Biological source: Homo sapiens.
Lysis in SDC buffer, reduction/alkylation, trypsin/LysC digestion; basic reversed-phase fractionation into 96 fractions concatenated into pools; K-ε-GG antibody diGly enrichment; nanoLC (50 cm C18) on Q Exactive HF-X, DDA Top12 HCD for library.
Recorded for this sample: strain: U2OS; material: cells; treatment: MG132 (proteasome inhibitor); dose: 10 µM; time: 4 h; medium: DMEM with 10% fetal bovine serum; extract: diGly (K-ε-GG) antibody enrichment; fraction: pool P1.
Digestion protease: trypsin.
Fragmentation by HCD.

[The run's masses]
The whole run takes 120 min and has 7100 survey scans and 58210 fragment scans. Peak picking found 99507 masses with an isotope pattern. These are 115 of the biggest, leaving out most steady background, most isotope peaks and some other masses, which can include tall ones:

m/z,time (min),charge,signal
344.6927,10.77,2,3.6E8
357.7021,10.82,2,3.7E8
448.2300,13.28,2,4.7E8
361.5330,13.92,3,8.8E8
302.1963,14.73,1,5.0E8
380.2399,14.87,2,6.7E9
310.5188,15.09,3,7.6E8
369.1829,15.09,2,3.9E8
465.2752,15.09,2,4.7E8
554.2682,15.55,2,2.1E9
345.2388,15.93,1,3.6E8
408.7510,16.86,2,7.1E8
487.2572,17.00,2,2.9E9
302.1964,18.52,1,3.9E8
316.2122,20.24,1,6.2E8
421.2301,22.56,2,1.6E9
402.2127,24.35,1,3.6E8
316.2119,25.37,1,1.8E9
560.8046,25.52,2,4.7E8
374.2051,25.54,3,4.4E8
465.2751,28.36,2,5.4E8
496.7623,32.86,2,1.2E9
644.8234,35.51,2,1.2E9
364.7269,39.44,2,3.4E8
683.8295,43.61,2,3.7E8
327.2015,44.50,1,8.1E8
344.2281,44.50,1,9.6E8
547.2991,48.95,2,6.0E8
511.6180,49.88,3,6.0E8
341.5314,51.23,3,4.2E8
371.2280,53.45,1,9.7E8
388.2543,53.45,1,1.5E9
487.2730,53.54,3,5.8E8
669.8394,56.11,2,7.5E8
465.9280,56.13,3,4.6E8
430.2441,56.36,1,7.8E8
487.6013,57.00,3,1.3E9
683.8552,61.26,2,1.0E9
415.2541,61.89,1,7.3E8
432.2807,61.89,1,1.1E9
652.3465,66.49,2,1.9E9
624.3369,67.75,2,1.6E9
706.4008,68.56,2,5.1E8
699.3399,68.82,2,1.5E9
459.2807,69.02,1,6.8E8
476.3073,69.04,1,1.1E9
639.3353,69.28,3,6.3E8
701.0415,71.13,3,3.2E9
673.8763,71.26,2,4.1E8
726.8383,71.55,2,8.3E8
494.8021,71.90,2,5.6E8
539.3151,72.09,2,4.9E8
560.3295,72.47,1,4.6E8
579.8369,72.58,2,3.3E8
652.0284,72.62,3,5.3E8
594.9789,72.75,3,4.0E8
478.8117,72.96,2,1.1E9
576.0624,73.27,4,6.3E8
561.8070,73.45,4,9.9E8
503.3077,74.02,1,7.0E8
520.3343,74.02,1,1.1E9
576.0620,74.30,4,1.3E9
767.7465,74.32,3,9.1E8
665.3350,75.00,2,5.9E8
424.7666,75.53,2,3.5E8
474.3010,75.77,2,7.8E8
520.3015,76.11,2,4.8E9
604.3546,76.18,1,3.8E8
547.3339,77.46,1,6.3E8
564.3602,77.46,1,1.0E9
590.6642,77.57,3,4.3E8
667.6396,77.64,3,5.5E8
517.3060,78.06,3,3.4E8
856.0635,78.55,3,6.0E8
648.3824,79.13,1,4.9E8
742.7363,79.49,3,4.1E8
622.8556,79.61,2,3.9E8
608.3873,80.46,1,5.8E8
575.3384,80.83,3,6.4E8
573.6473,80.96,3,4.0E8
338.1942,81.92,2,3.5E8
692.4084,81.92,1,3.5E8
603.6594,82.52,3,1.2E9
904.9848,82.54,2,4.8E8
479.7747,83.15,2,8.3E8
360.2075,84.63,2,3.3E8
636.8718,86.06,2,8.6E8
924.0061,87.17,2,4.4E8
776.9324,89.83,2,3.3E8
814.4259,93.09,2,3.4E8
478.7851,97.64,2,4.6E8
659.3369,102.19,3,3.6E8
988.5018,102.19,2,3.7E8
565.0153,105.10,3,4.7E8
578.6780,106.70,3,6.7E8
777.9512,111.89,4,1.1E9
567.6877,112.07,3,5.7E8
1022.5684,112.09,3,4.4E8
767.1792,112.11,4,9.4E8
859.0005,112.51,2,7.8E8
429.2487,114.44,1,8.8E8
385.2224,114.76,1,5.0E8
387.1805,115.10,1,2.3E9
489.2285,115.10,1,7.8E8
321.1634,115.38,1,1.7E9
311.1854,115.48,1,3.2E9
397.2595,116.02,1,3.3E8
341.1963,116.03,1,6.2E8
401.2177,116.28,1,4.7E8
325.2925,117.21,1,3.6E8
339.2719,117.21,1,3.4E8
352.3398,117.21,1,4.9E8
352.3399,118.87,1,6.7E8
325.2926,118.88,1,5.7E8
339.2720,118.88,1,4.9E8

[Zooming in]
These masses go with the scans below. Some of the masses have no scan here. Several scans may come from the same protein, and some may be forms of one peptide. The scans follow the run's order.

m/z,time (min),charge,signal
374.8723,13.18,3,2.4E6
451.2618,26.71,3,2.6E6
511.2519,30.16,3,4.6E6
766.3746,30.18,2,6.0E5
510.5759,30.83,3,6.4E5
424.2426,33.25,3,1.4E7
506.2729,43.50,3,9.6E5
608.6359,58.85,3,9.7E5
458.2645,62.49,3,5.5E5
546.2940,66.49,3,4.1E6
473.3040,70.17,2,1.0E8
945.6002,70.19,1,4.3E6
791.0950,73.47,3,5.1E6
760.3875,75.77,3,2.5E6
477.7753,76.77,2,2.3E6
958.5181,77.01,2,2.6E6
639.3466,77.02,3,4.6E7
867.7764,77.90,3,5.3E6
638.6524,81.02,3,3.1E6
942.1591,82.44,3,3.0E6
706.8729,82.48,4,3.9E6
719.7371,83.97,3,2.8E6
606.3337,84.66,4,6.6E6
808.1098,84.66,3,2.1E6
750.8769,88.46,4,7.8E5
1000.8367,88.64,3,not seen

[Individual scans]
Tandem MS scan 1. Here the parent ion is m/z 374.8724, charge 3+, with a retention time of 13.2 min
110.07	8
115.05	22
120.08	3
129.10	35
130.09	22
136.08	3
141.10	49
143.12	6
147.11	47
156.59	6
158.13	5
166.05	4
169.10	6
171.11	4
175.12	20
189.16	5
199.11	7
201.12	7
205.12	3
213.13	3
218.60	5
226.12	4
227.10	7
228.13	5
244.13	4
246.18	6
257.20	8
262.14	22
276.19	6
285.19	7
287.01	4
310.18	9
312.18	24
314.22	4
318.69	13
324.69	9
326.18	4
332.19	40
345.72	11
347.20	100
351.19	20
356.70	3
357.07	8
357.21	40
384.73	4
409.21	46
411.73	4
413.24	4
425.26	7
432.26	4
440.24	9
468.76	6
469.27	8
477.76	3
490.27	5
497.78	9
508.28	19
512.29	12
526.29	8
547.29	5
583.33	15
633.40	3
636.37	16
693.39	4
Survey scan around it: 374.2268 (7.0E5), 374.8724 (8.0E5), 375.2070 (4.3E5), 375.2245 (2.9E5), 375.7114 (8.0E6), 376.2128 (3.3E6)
Peptide call: APEK[GG]ASIHR 99%
What each peak is: 110.07 = imm H, 141.10 = a2, 156.59 = y2++, 169.10 = b2, 175.12 = y1, 213.13 = y3++, 312.18 = y2, 351.19 = y8+++, 413.24 = y6++, 425.26 = y3, 468.76 = y7-H2O++, 477.76 = y7++, 512.29 = y4, 526.29 = y8++, 583.33 = y5

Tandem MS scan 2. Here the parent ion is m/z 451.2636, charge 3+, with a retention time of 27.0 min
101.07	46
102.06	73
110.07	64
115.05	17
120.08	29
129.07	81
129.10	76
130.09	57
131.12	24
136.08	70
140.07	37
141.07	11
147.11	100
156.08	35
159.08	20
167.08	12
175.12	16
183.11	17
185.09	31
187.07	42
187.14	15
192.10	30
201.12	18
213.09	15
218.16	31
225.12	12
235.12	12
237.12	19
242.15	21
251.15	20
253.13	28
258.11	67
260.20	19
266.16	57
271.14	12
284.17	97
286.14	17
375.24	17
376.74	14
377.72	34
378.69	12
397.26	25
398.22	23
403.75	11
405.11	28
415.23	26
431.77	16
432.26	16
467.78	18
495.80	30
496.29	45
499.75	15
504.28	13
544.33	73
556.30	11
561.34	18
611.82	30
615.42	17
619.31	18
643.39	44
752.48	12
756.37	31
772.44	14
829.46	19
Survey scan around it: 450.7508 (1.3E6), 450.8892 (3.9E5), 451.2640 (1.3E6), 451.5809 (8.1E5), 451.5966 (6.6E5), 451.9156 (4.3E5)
Peptide call: ETLQQHK[GG]LLK 99%
What each peak is: 101.07 = imm Q, 102.06 = a1, 110.07 = imm H, 129.10 = y1-H2O, 130.09 = y1-NH3, 147.11 = y1, 187.14 = y3++, 213.09 = b2-H2O, 260.20 = y2, 376.74 = y5++, 432.26 = y6-NH3++, 496.29 = y7-NH3++, 561.34 = y8++, 615.42 = y4, 752.48 = y5

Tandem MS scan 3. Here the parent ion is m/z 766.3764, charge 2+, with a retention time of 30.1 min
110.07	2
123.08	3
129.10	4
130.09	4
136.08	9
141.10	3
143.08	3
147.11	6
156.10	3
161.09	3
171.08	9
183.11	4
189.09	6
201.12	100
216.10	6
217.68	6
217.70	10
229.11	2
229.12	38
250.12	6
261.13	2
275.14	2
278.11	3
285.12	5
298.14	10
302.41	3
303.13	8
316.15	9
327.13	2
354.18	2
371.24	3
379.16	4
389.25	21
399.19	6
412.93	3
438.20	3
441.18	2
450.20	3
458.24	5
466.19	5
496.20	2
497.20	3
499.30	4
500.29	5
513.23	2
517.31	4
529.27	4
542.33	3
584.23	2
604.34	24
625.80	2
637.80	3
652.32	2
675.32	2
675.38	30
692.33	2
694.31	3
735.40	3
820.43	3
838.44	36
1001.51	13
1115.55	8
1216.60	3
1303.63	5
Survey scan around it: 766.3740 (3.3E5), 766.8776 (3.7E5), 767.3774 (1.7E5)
Peptide call: DISTNYYASQK[GG]K 99%
What each peak is: 129.10 = y1-H2O, 130.09 = y1-NH3, 136.08 = imm Y, 147.11 = y1, 161.09 = int ST-CO, 171.08 = int ST-H2O, 189.09 = int ST, 201.12 = a2, 216.10 = int TN, 229.12 = b2, 250.12 = int NY-CO, 278.11 = int NY, 285.12 = int STN-H2O, 298.14 = b3-H2O, 303.13 = int STN, 316.15 = b3, 327.13 = int YY, 371.24 = y2-H2O, 379.16 = int TNY, 389.25 = y2, 399.19 = b4-H2O, 441.18 = int NYY, 450.20 = int YASQ, 458.24 = int SQK[GG], 466.19 = int STNY, 499.30 = y3-H2O, 500.29 = y3-NH3, 513.23 = b5-H2O, 517.31 = y3, 529.27 = int ASQK[GG], 604.34 = y4, 652.32 = y10++, 675.38 = y5, 694.31 = b6, 820.43 = y6-H2O, 838.44 = y6, 1001.51 = y7, 1115.55 = y8, 1216.60 = y9, 1303.63 = y10

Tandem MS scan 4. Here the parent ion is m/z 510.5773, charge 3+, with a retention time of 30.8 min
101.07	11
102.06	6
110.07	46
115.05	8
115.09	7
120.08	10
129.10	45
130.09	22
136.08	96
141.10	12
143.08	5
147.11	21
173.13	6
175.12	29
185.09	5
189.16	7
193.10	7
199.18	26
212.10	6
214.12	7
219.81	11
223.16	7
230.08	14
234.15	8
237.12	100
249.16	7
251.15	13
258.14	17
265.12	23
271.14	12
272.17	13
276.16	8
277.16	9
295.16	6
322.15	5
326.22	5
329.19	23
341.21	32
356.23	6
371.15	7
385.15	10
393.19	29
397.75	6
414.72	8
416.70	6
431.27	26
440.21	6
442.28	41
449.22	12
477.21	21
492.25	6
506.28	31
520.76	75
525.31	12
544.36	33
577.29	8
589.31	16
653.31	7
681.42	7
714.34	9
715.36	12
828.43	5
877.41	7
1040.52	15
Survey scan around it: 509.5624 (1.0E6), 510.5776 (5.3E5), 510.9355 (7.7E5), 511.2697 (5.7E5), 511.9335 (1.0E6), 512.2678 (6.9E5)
Peptide call: LK[GG]DENYM[Oxidation]IAM[Oxidation]R 99%
What each peak is: 102.06 = imm E, 136.08 = imm Y, 175.12 = y1, 322.15 = y2, 329.19 = y3-CH4SO, 356.23 = b2, 393.19 = y3, 442.28 = y4-CH4SO, 506.28 = y4, 589.31 = y5-CH4SO, 653.31 = y5, 714.34 = b5, 877.41 = b6

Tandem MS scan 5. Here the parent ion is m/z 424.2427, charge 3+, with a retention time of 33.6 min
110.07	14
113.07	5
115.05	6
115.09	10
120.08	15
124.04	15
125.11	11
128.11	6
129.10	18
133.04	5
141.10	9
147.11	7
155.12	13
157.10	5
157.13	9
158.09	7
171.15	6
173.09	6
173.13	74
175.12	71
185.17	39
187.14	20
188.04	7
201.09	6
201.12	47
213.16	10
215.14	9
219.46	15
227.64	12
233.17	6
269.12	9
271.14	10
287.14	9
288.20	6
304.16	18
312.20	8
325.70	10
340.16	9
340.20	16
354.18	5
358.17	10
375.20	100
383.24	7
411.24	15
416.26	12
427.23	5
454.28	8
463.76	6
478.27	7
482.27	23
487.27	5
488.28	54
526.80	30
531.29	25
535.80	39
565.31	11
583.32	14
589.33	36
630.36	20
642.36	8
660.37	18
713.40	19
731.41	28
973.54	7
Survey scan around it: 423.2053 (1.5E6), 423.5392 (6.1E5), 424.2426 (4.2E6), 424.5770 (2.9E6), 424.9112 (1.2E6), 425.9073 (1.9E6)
Peptide call: LSPK[GG]AATLAER 99%
What each peak is: 158.09 = y1-NH3, 173.09 = int AT, 173.13 = a2, 175.12 = y1, 187.14 = int TL-CO, 201.09 = int AE, 201.12 = b2, 215.14 = int TL, 287.14 = y2-NH3, 304.16 = y2, 312.20 = int PK[GG]-CO, 340.20 = int PK[GG], 358.17 = y3-NH3, 375.20 = y3, 411.24 = int PK[GG]A, 427.23 = int SPK[GG], 478.27 = y8-H2O++, 482.27 = int PK[GG]AA, 487.27 = y8++, 488.28 = y4, 526.80 = y9-H2O++, 535.80 = y9++, 583.32 = int PK[GG]AAT, 589.33 = y5, 642.36 = y6-H2O, 660.37 = y6, 713.40 = y7-H2O, 731.41 = y7, 973.54 = y8

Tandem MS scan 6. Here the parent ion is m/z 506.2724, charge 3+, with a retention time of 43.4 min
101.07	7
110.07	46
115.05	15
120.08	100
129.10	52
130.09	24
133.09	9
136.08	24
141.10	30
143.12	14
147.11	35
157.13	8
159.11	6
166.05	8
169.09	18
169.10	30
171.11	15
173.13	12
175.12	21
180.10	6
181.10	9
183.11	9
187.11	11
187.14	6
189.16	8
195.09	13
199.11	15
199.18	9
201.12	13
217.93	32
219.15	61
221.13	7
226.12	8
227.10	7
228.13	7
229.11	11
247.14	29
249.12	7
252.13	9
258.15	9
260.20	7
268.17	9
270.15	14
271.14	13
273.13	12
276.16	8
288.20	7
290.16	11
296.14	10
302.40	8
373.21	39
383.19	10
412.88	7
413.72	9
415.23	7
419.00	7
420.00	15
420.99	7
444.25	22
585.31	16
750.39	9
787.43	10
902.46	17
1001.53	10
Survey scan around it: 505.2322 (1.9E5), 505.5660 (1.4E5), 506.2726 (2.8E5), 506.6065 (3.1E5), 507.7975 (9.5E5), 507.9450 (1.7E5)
Peptide call: VFTPAVDTK[GG]APEK 99%
What each peak is: 120.08 = imm F, 129.10 = y1-H2O, 130.09 = y1-NH3, 147.11 = y1, 187.11 = y3++, 219.15 = a2, 247.14 = b2, 252.13 = int TPA-H2O, 258.15 = y2-H2O, 268.17 = int PAV, 270.15 = int TPA, 276.16 = y2, 373.21 = y3, 383.19 = int PAVD, 415.23 = int TK[GG]A, 444.25 = y4, 585.31 = y10++, 787.43 = y6, 902.46 = y7, 1001.53 = y8

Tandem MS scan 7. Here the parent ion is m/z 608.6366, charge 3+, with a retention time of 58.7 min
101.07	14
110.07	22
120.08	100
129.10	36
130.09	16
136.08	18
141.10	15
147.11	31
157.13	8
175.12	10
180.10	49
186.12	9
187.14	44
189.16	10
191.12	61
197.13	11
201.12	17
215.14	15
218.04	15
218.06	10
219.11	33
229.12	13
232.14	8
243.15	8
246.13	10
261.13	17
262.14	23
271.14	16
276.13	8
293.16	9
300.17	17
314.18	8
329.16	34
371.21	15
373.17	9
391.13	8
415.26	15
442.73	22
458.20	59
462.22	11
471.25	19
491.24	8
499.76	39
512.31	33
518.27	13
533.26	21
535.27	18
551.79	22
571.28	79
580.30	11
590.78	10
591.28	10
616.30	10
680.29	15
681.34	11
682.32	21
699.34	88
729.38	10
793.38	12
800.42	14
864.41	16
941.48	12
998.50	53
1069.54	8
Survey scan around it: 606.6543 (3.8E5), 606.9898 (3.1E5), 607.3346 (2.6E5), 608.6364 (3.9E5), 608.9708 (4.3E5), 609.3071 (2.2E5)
Peptide call: IM[Oxidation]DQTLK[GG]ALM[Oxidation]AAEDK 90%
What each peak is: 101.07 = imm Q, 129.10 = y1-H2O, 130.09 = y1-NH3, 147.11 = y1, 197.13 = b2-CH4SO, 261.13 = b2, 262.14 = y2, 373.17 = y3-H2O, 462.22 = y4, 533.26 = y5, 616.30 = y6-CH4SO, 680.29 = y6, 729.38 = y7-CH4SO, 793.38 = y7, 800.42 = y8-CH4SO, 864.41 = y8

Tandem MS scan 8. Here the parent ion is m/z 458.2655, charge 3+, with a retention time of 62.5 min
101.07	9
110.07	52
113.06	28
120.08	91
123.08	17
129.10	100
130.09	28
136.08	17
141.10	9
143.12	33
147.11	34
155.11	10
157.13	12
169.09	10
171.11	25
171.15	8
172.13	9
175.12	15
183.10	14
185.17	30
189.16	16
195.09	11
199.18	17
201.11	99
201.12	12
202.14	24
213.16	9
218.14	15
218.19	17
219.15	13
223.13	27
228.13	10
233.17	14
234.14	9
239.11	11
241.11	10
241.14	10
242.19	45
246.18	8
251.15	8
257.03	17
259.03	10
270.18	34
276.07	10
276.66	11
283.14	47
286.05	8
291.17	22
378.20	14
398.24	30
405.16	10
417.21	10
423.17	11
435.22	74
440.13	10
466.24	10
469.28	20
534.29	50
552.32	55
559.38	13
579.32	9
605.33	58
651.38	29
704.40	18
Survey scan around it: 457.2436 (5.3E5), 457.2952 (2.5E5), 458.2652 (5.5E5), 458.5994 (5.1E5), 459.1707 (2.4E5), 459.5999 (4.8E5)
Peptide call: [Carbamidomethyl]-VLQATVVAVGSGSK 65% or another sequence or form 35%
What each peak is: 101.07 = imm Q, 129.10 = a1, 130.09 = y1-NH3, 143.12 = int VA-CO, 147.11 = y1, 171.11 = int VA, 201.12 = int TV, 228.13 = int AVG, 234.14 = y2, 242.19 = a2, 270.18 = b2, 291.17 = y3, 378.20 = y4, 398.24 = b3, 417.21 = y5-H2O, 435.22 = y5, 469.28 = b4, 534.29 = y6, 605.33 = y7, 651.38 = b6-H2O, 704.40 = y8

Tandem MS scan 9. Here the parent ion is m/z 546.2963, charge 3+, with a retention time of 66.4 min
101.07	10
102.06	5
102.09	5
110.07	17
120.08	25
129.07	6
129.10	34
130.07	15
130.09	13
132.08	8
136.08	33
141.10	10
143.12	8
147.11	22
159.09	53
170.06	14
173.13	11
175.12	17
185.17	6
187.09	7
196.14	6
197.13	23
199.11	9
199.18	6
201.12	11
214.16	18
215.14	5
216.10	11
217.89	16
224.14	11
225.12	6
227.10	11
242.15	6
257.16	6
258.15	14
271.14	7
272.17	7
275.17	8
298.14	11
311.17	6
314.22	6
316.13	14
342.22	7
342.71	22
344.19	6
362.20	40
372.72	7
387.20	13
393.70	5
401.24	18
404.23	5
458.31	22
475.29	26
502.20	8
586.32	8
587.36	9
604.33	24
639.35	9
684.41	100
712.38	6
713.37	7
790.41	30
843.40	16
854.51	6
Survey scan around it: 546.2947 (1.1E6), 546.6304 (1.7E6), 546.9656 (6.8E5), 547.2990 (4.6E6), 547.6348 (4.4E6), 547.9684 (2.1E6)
Peptide call: QLYK[GG]TVWEISQK 99%
What each peak is: 101.07 = a1, 102.06 = imm E, 129.10 = y1-H2O, 130.09 = y1-NH3, 136.08 = imm Y, 147.11 = y1, 159.09 = imm W, 214.16 = a2, 224.14 = b2-H2O, 225.12 = b2-NH3, 242.15 = b2, 257.16 = y2-H2O, 258.15 = y2-NH3, 275.17 = y2, 344.19 = y3-H2O, 362.20 = y3, 475.29 = y4, 586.32 = y5-H2O, 604.33 = y5, 790.41 = y6

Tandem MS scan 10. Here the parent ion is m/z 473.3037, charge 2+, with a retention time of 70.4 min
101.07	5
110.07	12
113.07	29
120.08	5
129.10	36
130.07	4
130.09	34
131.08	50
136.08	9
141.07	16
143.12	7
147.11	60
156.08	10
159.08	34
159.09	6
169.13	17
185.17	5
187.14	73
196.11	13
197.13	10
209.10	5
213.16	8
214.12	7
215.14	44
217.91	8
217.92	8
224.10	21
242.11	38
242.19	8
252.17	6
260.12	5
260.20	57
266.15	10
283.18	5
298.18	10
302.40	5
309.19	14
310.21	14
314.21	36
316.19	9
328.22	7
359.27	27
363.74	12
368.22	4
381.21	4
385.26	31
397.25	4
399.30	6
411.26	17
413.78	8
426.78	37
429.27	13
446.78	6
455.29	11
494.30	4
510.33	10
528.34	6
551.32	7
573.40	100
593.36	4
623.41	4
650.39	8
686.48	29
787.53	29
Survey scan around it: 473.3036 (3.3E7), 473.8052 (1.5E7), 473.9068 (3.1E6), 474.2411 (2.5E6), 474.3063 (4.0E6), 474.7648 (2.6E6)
Peptide call: GTTITLVLK 90%
What each peak is: 129.10 = y1-H2O, 130.09 = y1-NH3, 131.08 = a2, 141.07 = b2-H2O, 147.11 = y1, 159.08 = b2, 185.17 = int LV-CO, 187.14 = int TI-CO, 197.13 = int TI-H2O, 213.16 = int LV, 215.14 = int TI, 242.11 = b3-H2O, 242.19 = y2-H2O, 260.12 = b3, 260.20 = y2, 298.18 = int TTI-H2O, 310.21 = int ITL-H2O, 314.21 = int TLV, 316.19 = int TTI, 328.22 = int ITL, 359.27 = y3, 385.26 = y7-H2O++, 429.27 = int TITL, 573.40 = y5, 686.48 = y6, 787.53 = y7

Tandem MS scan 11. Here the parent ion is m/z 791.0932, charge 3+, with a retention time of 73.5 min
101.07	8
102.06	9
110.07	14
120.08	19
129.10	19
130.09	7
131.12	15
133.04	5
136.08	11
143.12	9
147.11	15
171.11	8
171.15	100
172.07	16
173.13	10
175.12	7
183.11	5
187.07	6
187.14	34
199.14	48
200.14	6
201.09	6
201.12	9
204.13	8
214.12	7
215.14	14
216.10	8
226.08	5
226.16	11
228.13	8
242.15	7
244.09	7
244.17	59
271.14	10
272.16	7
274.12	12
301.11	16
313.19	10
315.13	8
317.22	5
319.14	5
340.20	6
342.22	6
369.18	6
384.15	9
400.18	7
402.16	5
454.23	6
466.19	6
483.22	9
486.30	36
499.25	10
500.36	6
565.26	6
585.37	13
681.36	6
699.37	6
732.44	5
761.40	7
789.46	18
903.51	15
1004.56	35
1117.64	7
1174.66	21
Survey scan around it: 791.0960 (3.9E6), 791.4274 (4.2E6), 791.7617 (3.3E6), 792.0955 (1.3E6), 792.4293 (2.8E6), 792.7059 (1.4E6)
Peptide call: VVNGETVAAENLGITNGFVK[GG]PK 99%
What each peak is: 102.06 = imm E, 120.08 = imm F, 129.10 = y1-H2O, 130.09 = y1-NH3, 143.12 = int VA-CO, 147.11 = y1, 171.11 = int VA, 171.15 = a2, 172.07 = int NG, 173.13 = int TV-CO, 183.11 = int TV-H2O, 187.07 = int GE, 187.14 = int IT-CO, 199.14 = b2, 200.14 = int NL-CO, 201.09 = int AE, 201.12 = int TV, 214.12 = int VN, 215.14 = int IT, 216.10 = int TN, 226.08 = int EN-H2O, 226.16 = y2-H2O, 228.13 = int NL, 242.15 = int VAA, 244.09 = int EN, 244.17 = y2, 271.14 = int VNG, 272.16 = int TVA, 301.11 = int NGE, 313.19 = b3, 315.13 = int AEN, 319.14 = int NGF, 340.20 = int K[GG]P, 342.22 = int VK[GG], 400.18 = int VNGE, 402.16 = int NGET, 486.30 = y3, 499.25 = b5, 585.37 = y4, 681.36 = b7-H2O, 699.37 = b7, 732.44 = y5, 789.46 = y6, 903.51 = y7, 1004.56 = y8, 1117.64 = y9, 1174.66 = y10

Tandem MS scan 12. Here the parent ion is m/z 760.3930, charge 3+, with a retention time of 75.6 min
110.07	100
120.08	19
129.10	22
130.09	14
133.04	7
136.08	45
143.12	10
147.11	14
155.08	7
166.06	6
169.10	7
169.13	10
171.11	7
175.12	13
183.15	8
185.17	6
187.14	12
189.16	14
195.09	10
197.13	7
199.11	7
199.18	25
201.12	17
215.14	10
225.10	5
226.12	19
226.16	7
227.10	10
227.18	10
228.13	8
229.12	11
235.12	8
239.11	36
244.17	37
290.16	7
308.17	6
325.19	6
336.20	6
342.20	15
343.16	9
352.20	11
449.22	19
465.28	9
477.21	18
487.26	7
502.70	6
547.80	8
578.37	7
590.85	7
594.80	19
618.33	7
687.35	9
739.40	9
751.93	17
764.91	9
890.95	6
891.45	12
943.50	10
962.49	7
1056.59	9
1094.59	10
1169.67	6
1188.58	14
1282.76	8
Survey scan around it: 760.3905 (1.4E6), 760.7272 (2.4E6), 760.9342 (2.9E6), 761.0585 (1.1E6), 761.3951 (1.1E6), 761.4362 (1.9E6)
Peptide call: IIDINYYPVPEAC[Carbamidomethyl]LSNK[GG]R 90%
What each peak is: 133.04 = imm C(cam), 136.08 = imm Y, 175.12 = y1, 199.18 = a2, 227.18 = b2, 342.20 = b3, 594.80 = y9++, 618.33 = y4, 891.45 = y6, 962.49 = y7, 1188.58 = y9
Probable co-eluting peptide: HTIIISWGGVNVPK, 2+, precursor 760.94. Ions: 147.11 = y1, 239.11 = b2, 244.17 = y2, 352.20 = b3, 465.28 = b4, 578.37 = b5, 943.50 = y9, 1056.59 = y10, 1169.67 = y11, 1282.76 = y12

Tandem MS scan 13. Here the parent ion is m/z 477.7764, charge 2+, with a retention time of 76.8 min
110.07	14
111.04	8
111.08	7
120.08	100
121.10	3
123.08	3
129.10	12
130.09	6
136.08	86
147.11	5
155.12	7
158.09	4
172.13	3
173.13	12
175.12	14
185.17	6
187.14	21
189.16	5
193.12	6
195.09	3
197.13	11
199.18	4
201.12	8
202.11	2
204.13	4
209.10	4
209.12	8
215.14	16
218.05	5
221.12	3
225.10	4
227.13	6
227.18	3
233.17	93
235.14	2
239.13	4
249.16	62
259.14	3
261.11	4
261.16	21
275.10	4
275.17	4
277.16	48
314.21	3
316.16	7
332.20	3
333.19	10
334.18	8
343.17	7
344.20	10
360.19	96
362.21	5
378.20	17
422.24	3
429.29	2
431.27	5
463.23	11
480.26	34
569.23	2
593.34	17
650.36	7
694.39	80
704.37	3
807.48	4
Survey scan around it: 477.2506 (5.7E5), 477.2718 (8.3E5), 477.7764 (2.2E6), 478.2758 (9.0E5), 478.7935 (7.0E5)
Peptide call: FITIFGTR 99%
What each peak is: 120.08 = imm F, 158.09 = y1-NH3, 175.12 = y1, 187.14 = int IT-CO, 197.13 = int IT-H2O, 215.14 = int IT, 233.17 = a2, 259.14 = y2-NH3, 261.16 = b2, 316.16 = y3-NH3, 333.19 = y3, 344.20 = b3-H2O, 362.21 = b3, 463.23 = y4-NH3, 480.26 = y4, 593.34 = y5, 694.39 = y6, 807.48 = y7

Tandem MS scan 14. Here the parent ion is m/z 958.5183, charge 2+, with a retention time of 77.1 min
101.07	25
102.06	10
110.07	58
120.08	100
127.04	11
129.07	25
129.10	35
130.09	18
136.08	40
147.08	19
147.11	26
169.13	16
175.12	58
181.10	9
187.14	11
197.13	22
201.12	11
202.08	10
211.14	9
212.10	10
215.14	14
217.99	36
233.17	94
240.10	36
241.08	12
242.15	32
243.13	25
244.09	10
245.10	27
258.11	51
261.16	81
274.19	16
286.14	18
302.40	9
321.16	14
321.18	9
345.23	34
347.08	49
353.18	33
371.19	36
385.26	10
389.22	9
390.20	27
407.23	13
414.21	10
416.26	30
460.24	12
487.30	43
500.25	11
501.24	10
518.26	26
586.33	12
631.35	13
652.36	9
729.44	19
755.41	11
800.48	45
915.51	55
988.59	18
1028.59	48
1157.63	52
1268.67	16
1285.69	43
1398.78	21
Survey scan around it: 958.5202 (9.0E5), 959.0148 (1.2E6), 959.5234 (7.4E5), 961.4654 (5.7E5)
Peptide call: FLEQLQELDAK[GG]AAAVR 99%
What each peak is: 101.07 = imm Q, 102.06 = imm E, 120.08 = imm F, 175.12 = y1, 215.14 = int LE-CO, 233.17 = a2, 240.10 = int EQ-H2O, 242.15 = int QL, 243.13 = int LE, 258.11 = int EQ, 261.16 = b2, 274.19 = y2, 345.23 = y3, 353.18 = int LEQ-H2O, 371.19 = int LEQ, 390.20 = b3, 416.26 = y4, 487.30 = y5, 500.25 = b4-H2O, 501.24 = b4-NH3, 518.26 = b4, 631.35 = b5, 729.44 = y6, 755.41 = y13-NH3++, 800.48 = y7, 915.51 = y8, 1028.59 = y9, 1157.63 = y10, 1268.67 = y11-NH3, 1285.69 = y11, 1398.78 = y12

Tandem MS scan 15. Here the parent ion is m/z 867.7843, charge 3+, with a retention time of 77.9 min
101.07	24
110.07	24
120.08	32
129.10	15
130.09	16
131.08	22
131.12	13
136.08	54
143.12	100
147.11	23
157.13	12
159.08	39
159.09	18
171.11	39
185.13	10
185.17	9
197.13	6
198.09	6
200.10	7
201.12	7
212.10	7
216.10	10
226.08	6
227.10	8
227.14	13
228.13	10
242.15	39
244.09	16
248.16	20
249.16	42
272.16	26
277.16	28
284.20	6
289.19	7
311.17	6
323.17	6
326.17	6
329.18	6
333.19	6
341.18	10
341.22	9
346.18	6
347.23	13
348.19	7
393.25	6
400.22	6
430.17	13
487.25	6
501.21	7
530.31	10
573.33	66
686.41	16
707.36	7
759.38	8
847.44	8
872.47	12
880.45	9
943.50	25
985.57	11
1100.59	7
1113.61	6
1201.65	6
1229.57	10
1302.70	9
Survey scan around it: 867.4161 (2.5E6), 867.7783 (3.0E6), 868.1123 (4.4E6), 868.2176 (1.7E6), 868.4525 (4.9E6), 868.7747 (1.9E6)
Peptide call: SALQSINEWAAQTTDGK[GG]LPEVTK 90%
What each peak is: 101.07 = imm Q, 129.10 = y1-H2O, 130.09 = y1-NH3, 131.08 = a2, 147.11 = y1, 159.08 = b2, 159.09 = imm W, 248.16 = y2, 272.16 = b3, 311.17 = int LQS-H2O, 326.17 = int PEV, 329.18 = int LQS, 347.23 = y3, 400.22 = b4, 430.17 = int NEW, 487.25 = b5, 501.21 = int NEWA, 573.33 = y5, 686.41 = y6, 707.36 = y12-NH3++, 985.57 = y8, 1100.59 = y9, 1201.65 = y10, 1302.70 = y11

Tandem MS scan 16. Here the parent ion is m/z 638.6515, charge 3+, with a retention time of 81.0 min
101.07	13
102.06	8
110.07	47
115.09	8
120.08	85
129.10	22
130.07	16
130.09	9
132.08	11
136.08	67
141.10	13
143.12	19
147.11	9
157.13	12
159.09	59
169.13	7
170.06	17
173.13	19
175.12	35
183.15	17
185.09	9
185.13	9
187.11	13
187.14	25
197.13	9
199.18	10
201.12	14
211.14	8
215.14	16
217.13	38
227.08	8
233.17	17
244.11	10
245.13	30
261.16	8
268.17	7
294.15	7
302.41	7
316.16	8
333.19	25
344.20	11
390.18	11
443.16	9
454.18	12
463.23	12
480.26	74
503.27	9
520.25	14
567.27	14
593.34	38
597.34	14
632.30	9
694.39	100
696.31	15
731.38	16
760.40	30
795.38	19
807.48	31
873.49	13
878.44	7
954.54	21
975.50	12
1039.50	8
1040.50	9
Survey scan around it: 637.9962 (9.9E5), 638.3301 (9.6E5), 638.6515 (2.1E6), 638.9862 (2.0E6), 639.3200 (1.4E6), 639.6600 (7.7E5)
Relative to scan 13, this peptide measures about 959.39 Da heavier. Shared peaks include scan 13's y1, y3, y4, y5, y6 and y7.
Peptide call: WGTDEEK[GG]FITIFGTR 99%
What each peak is: 102.06 = imm E, 120.08 = imm F, 159.09 = imm W, 175.12 = y1, 244.11 = b2, 316.16 = y3-NH3, 333.19 = y3, 463.23 = y4-NH3, 480.26 = y4, 593.34 = y5, 694.39 = y6, 807.48 = y7, 954.54 = y8

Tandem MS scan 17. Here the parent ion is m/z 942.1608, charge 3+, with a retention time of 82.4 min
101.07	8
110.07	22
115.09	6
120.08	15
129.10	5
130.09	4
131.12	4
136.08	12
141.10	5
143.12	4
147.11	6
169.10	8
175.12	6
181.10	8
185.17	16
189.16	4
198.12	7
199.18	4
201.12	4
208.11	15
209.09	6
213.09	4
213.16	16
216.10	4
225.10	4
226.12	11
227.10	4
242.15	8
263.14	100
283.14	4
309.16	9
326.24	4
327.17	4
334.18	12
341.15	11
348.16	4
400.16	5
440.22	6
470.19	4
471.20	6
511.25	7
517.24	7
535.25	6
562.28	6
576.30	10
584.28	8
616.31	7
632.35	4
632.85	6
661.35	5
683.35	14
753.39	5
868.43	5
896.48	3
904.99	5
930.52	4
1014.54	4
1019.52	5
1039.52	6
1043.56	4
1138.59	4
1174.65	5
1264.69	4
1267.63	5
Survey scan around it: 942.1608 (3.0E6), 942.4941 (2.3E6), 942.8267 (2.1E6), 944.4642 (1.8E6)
Peptide call: FDHALVPEENIN[Deamidated]GVISALK[GG]VSQAEK with an M+1 precursor 65% or FDHALVPEENINGVISALK[GG]VSQAEK with an M+2 precursor 20% or FDHALVPEEN[Deamidated]INGVISALK[GG]VSQAEK with an M+1 precursor 10%
What each peak is for the leading candidate: 101.07 = imm Q, 110.07 = imm H, 120.08 = imm F, 129.10 = y1-H2O, 130.09 = y1-NH3, 147.11 = y1, 400.16 = b3, 471.20 = b4, 562.28 = y5, 584.28 = b5, 661.35 = y6, 683.35 = b6, 1174.65 = y10

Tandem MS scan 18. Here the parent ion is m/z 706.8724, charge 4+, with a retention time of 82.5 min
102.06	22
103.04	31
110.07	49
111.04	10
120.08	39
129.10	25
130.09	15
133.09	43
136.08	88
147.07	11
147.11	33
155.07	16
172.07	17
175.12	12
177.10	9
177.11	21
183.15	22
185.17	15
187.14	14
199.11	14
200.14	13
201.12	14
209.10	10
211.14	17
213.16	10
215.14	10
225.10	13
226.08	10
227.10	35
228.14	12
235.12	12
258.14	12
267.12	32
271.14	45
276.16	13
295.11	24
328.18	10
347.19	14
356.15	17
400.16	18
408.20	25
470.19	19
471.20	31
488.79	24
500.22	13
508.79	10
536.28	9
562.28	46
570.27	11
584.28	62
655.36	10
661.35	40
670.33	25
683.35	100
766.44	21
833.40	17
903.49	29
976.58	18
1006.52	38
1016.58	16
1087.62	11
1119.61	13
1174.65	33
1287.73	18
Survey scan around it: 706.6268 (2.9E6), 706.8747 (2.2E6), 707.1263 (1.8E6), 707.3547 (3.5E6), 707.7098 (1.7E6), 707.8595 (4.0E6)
Peptide call: FDHALVPEENIN[Deamidated]GVISALK[GG]VSQAEK with an M+1 precursor 65% or FDHALVPEEN[Deamidated]INGVISALK[GG]VSQAEK with an M+1 precursor 15% or FDHALVPEENINGVISALK[GG]VSQAEK with an M+2 precursor 10%
What each peak is for the leading candidate: 102.06 = imm E, 110.07 = imm H, 120.08 = imm F, 129.10 = y1-H2O, 130.09 = y1-NH3, 147.11 = y1, 258.14 = y2-H2O, 276.16 = y2, 347.19 = y3, 356.15 = int PEE, 400.16 = b3, 470.19 = int PEEN, 471.20 = b4, 508.79 = y8++, 562.28 = y5, 584.28 = b5, 655.36 = a6, 661.35 = y6, 683.35 = b6, 903.49 = y7, 1016.58 = y8, 1087.62 = y9, 1174.65 = y10, 1287.73 = y11

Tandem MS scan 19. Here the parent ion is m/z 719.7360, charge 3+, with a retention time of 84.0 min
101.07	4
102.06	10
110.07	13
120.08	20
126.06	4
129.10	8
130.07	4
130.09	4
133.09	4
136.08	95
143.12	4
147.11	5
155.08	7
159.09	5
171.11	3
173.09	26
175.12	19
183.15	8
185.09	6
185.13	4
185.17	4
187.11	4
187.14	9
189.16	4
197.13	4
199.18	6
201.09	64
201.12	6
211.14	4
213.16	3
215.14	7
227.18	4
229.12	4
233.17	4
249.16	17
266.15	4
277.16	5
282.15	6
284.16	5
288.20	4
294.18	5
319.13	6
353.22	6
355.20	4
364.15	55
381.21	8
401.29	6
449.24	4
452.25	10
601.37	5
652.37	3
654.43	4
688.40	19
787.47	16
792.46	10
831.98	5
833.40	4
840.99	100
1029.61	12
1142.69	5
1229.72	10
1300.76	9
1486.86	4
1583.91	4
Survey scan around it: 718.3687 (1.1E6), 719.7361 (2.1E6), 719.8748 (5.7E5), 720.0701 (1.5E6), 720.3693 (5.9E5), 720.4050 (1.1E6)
Peptide call: AEYLPPSVASIK[GG]VSAELLR 99%
What each peak is: 102.06 = imm E, 136.08 = imm Y, 143.12 = int VA-CO, 171.11 = int VA, 173.09 = a2, 175.12 = y1, 183.15 = int LP-CO, 185.09 = int PS, 187.11 = int SV, 199.18 = int LL-CO, 201.09 = b2, 201.12 = int SI, 211.14 = int LP, 227.18 = int LL, 249.16 = int YL-CO, 266.15 = int PSV-H2O, 277.16 = int YL, 282.15 = int PPS, 284.16 = int PSV, 288.20 = y2, 355.20 = int PSVA, 364.15 = b3, 381.21 = int PPSV, 401.29 = y3, 452.25 = int PPSVA, 601.37 = y5, 688.40 = y6, 787.47 = y7, 792.46 = y14++, 831.98 = y15-H2O++, 840.99 = y15++, 1029.61 = y8, 1142.69 = y9, 1229.72 = y10, 1300.76 = y11, 1486.86 = y13, 1583.91 = y14

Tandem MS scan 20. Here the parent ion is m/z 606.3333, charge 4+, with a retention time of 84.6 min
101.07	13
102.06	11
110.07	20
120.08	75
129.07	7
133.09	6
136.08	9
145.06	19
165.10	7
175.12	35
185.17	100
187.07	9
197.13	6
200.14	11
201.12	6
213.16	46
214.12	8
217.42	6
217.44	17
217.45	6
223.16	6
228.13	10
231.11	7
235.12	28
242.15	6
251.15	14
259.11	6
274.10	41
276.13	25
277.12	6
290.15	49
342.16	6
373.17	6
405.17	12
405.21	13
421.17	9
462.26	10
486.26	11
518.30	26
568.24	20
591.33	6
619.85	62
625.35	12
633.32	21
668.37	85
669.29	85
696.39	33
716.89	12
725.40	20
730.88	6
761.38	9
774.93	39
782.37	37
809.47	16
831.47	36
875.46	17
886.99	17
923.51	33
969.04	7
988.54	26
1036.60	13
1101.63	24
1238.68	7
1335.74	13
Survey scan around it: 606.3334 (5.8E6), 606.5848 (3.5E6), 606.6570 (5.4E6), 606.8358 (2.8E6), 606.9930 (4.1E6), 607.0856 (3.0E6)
Peptide call: VLSGEFQIVNPHLLK[GG]DLTER 99%
What each peak is: 101.07 = imm Q, 102.06 = imm E, 110.07 = imm H, 120.08 = imm F, 145.06 = int SG, 175.12 = y1, 185.17 = a2, 187.07 = int GE, 201.12 = int LS, 213.16 = b2, 214.12 = int VN, 223.16 = int HL-CO, 235.12 = int PH, 242.15 = int QI, 251.15 = int HL, 259.11 = int EF-H2O, 274.10 = int SGE, 276.13 = int FQ, 277.12 = int EF, 421.17 = int SGEF, 486.26 = b5, 518.30 = y4, 619.85 = y9++, 633.32 = b6, 668.37 = y10++, 716.89 = y11-NH3++, 725.40 = y11++, 761.38 = b7, 774.93 = y12++, 831.47 = y13++, 875.46 = y6, 886.99 = b15-NH3++, 969.04 = y15++, 988.54 = y7, 1101.63 = y8, 1238.68 = y9, 1335.74 = y10
Probable co-eluting peptide: FGHLGLAINLITYDDR, 3+, precursor 606.66. Ions: 290.15 = y2, 342.16 = b3, 405.17 = y3, 568.24 = y4, 625.35 = b6, 669.29 = y5, 696.39 = b7, 782.37 = y6, 809.47 = b8, 923.51 = b9, 1036.60 = b10

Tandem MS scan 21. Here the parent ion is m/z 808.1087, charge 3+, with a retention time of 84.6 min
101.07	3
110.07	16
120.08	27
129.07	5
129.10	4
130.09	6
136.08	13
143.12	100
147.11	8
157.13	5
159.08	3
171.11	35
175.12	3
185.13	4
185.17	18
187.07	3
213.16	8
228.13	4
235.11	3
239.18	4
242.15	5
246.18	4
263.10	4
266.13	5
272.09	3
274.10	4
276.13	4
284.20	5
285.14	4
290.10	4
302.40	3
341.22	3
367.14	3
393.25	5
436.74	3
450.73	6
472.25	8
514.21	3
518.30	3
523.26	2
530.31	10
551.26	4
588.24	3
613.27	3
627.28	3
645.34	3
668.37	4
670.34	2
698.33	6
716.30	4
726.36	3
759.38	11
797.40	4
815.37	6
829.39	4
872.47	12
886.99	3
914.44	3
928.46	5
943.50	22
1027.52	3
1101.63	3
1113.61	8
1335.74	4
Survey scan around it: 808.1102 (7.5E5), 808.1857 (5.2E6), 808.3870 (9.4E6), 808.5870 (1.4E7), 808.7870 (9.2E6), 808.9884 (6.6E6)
The same neutral mass as scan 20, in a different charge state and at about the same time. The peaks in common include that scan's b2, y1, y4, y8, y10 and y10++.
Peptide call: VLSGEFQIVNPHLLK[GG]DLTER 90%
What each peak is: 101.07 = imm Q, 110.07 = imm H, 120.08 = imm F, 175.12 = y1, 185.17 = a2, 213.16 = b2, 518.30 = y4, 668.37 = y10++, 886.99 = b15-NH3++, 1101.63 = y8, 1335.74 = y10

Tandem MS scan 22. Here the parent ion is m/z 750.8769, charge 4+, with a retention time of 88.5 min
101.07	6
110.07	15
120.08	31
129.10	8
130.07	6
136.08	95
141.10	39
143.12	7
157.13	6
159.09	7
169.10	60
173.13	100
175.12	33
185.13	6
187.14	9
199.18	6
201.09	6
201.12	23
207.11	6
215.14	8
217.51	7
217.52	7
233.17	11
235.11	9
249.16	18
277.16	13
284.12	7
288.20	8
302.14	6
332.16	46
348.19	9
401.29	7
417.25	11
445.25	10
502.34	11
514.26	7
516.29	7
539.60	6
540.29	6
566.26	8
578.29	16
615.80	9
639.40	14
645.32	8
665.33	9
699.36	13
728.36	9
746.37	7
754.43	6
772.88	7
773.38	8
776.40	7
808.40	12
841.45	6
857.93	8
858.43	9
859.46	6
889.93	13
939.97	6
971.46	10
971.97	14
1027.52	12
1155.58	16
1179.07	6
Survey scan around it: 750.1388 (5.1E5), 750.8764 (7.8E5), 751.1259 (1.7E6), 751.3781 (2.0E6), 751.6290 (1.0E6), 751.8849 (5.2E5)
Peptide call: SIPAYLAETLYYAM[Oxidation]K[GG]GAGTDDHTLIR 99%
What each peak is: 110.07 = imm H, 136.08 = imm Y, 141.10 = int PA-CO, 157.13 = int LA-CO, 169.10 = int PA, 173.13 = a2, 175.12 = y1, 185.13 = int LA, 187.14 = int TL-CO, 201.09 = int AE, 201.12 = b2, 207.11 = int AY-CO, 215.14 = int TL, 235.11 = int AY, 249.16 = int YL-CO, 277.16 = int YL, 284.12 = int AET-H2O, 288.20 = y2, 302.14 = int AET, 332.16 = int PAY, 348.19 = int AYL, 401.29 = y3, 445.25 = int IPAY, 502.34 = y4, 514.26 = y9++, 516.29 = int PAYLA, 578.29 = y11++, 639.40 = y5, 645.32 = int PAYLAE, 699.36 = y12++, 746.37 = p-H2O++++, 754.43 = y6, 772.88 = y13++, 773.38 = y13++ M+1, 776.40 = y14-CH4SO++, 808.40 = y14++, 857.93 = y15-CH4SO++, 858.43 = y15-CH4SO++ M+1, 889.93 = y15++, 971.46 = y16++, 971.97 = y16++ M+1, 1027.52 = y9, 1155.58 = y11

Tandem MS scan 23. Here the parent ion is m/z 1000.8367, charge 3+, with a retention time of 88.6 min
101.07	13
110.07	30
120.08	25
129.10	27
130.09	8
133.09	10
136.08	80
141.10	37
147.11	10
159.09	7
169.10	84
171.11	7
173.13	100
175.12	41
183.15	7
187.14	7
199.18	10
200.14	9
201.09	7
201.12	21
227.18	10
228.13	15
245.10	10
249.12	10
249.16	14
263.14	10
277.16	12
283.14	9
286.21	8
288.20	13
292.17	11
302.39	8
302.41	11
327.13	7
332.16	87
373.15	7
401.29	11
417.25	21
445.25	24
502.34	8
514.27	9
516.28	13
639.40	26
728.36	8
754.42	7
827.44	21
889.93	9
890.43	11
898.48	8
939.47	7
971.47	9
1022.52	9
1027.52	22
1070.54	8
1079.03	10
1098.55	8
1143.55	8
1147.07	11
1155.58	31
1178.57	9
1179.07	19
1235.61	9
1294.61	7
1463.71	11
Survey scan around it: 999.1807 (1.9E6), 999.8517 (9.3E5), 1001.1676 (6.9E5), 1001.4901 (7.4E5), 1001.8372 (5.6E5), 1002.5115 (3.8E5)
Same neutral mass as scan 22, in a different charge state and at about the same time. The peaks in common include that scan's y4, y5, y6, y9, y9++, y11, y15++ and y16++.
Peptide call: SIPAYLAETLYYAM[Oxidation]K[GG]GAGTDDHTLIR 99%
What each peak is: 110.07 = imm H, 136.08 = imm Y, 141.10 = int PA-CO, 169.10 = int PA, 173.13 = a2, 175.12 = y1, 199.18 = int LI-CO, 201.09 = int AE, 201.12 = b2, 227.18 = int LI, 249.16 = int YL-CO, 277.16 = int YL, 288.20 = y2, 327.13 = int YY, 332.16 = int PAY, 401.29 = y3, 445.25 = int IPAY, 502.34 = y4, 514.27 = y9++, 516.28 = int PAYLA, 639.40 = y5, 754.42 = y6, 889.93 = y15++, 890.43 = y15++ M+1, 939.47 = y16-CH4SO++, 971.47 = y16++, 1027.52 = y9, 1098.55 = y10, 1155.58 = y11, 1178.57 = y20++, 1179.07 = y20++ M+1

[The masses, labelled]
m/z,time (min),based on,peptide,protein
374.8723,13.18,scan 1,APEK[GG]ASIHR,CTU2
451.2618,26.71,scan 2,ETLQQHK[GG]LLK,HSP90B1 (or a close relative)
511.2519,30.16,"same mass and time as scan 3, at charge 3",DISTNYYASQK[GG]K,HSP90B1
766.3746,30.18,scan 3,DISTNYYASQK[GG]K,HSP90B1
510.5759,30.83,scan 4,LK[GG]DENYM[Oxidation]IAM[Oxidation]R,CARD10
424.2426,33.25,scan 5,LSPK[GG]AATLAER,SERPINH1
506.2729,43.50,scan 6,VFTPAVDTK[GG]APEK,CTU2
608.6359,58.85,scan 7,IM[Oxidation]DQTLK[GG]ALM[Oxidation]AAEDK,TPM1 (or a close relative)
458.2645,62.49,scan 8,[Carbamidomethyl]-VLQATVVAVGSGSK (uncertain),"HSPE1, if the peptide is right"
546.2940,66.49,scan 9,QLYK[GG]TVWEISQK,RRM1
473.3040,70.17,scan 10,GTTITLVLK,HSP90B1
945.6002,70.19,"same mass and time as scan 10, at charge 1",GTTITLVLK,HSP90B1
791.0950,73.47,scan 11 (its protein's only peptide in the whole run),VVNGETVAAENLGITNGFVK[GG]PK,CASTOR2 (rests on one peptide)
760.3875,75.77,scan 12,IIDINYYPVPEAC[Carbamidomethyl]LSNK[GG]R,RRM1
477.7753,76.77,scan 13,FITIFGTR,ANXA5
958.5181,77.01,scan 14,FLEQLQELDAK[GG]AAAVR,VPS52
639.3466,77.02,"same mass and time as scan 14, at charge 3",FLEQLQELDAK[GG]AAAVR,VPS52
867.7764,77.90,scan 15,SALQSINEWAAQTTDGK[GG]LPEVTK,SERPINH1
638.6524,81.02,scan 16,WGTDEEK[GG]FITIFGTR,ANXA5
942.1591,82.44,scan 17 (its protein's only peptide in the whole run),FDHALVPEENIN[Deamidated]GVISALK[GG]VSQAEK with an M+1 precursor (uncertain),CASTOR2 (rests on one peptide)
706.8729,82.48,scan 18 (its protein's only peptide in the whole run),FDHALVPEENIN[Deamidated]GVISALK[GG]VSQAEK with an M+1 precursor (uncertain),CASTOR2 (rests on one peptide)
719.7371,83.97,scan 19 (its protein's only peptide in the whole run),AEYLPPSVASIK[GG]VSAELLR,FAAP100 (rests on one peptide)
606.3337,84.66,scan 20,VLSGEFQIVNPHLLK[GG]DLTER,RRM1
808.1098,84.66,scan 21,VLSGEFQIVNPHLLK[GG]DLTER,RRM1
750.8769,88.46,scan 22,SIPAYLAETLYYAM[Oxidation]K[GG]GAGTDDHTLIR,ANXA5
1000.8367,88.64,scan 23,SIPAYLAETLYYAM[Oxidation]K[GG]GAGTDDHTLIR,ANXA5

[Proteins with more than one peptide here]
- Scans 1 and 6: 2 peptides of Cytoplasmic tRNA 2-thiolation protein 2 (CTU2, Q2VPK5). These scans cover residues 327-344 of its 515 residues.
- Scans 2, 3 and 10: 3 peptides of Endoplasmin (HSP90B1, P14625). These scans cover residues 244-252, 449-458 and 672-683 of its 803 residues. 1 of the peptides could also come from a close relative.
- Scans 5 and 15: 2 peptides of Serpin H1 (SERPINH1, P50454). These scans cover residues 36-46 and 168-190 of its 418 residues.
- Scans 9, 12, 20 and 21: 3 peptides of Ribonucleoside-diphosphate reductase large subunit (RRM1, P23921). These scans cover residues 480-497, 629-648 and 678-689 of its 792 residues.
- Scans 11, 17 and 18: 2 peptides of Cytosolic arginine sensor for mTORC1 subunit 2 (CASTOR2, A6NHX0). These scans cover residues 148-169 and 304-328 of its 329 residues.
- Scans 13, 16, 22 and 23: 3 peptides of Annexin A5 (ANXA5, P08758). These scans cover residues 187-201 and 246-271 of its 320 residues.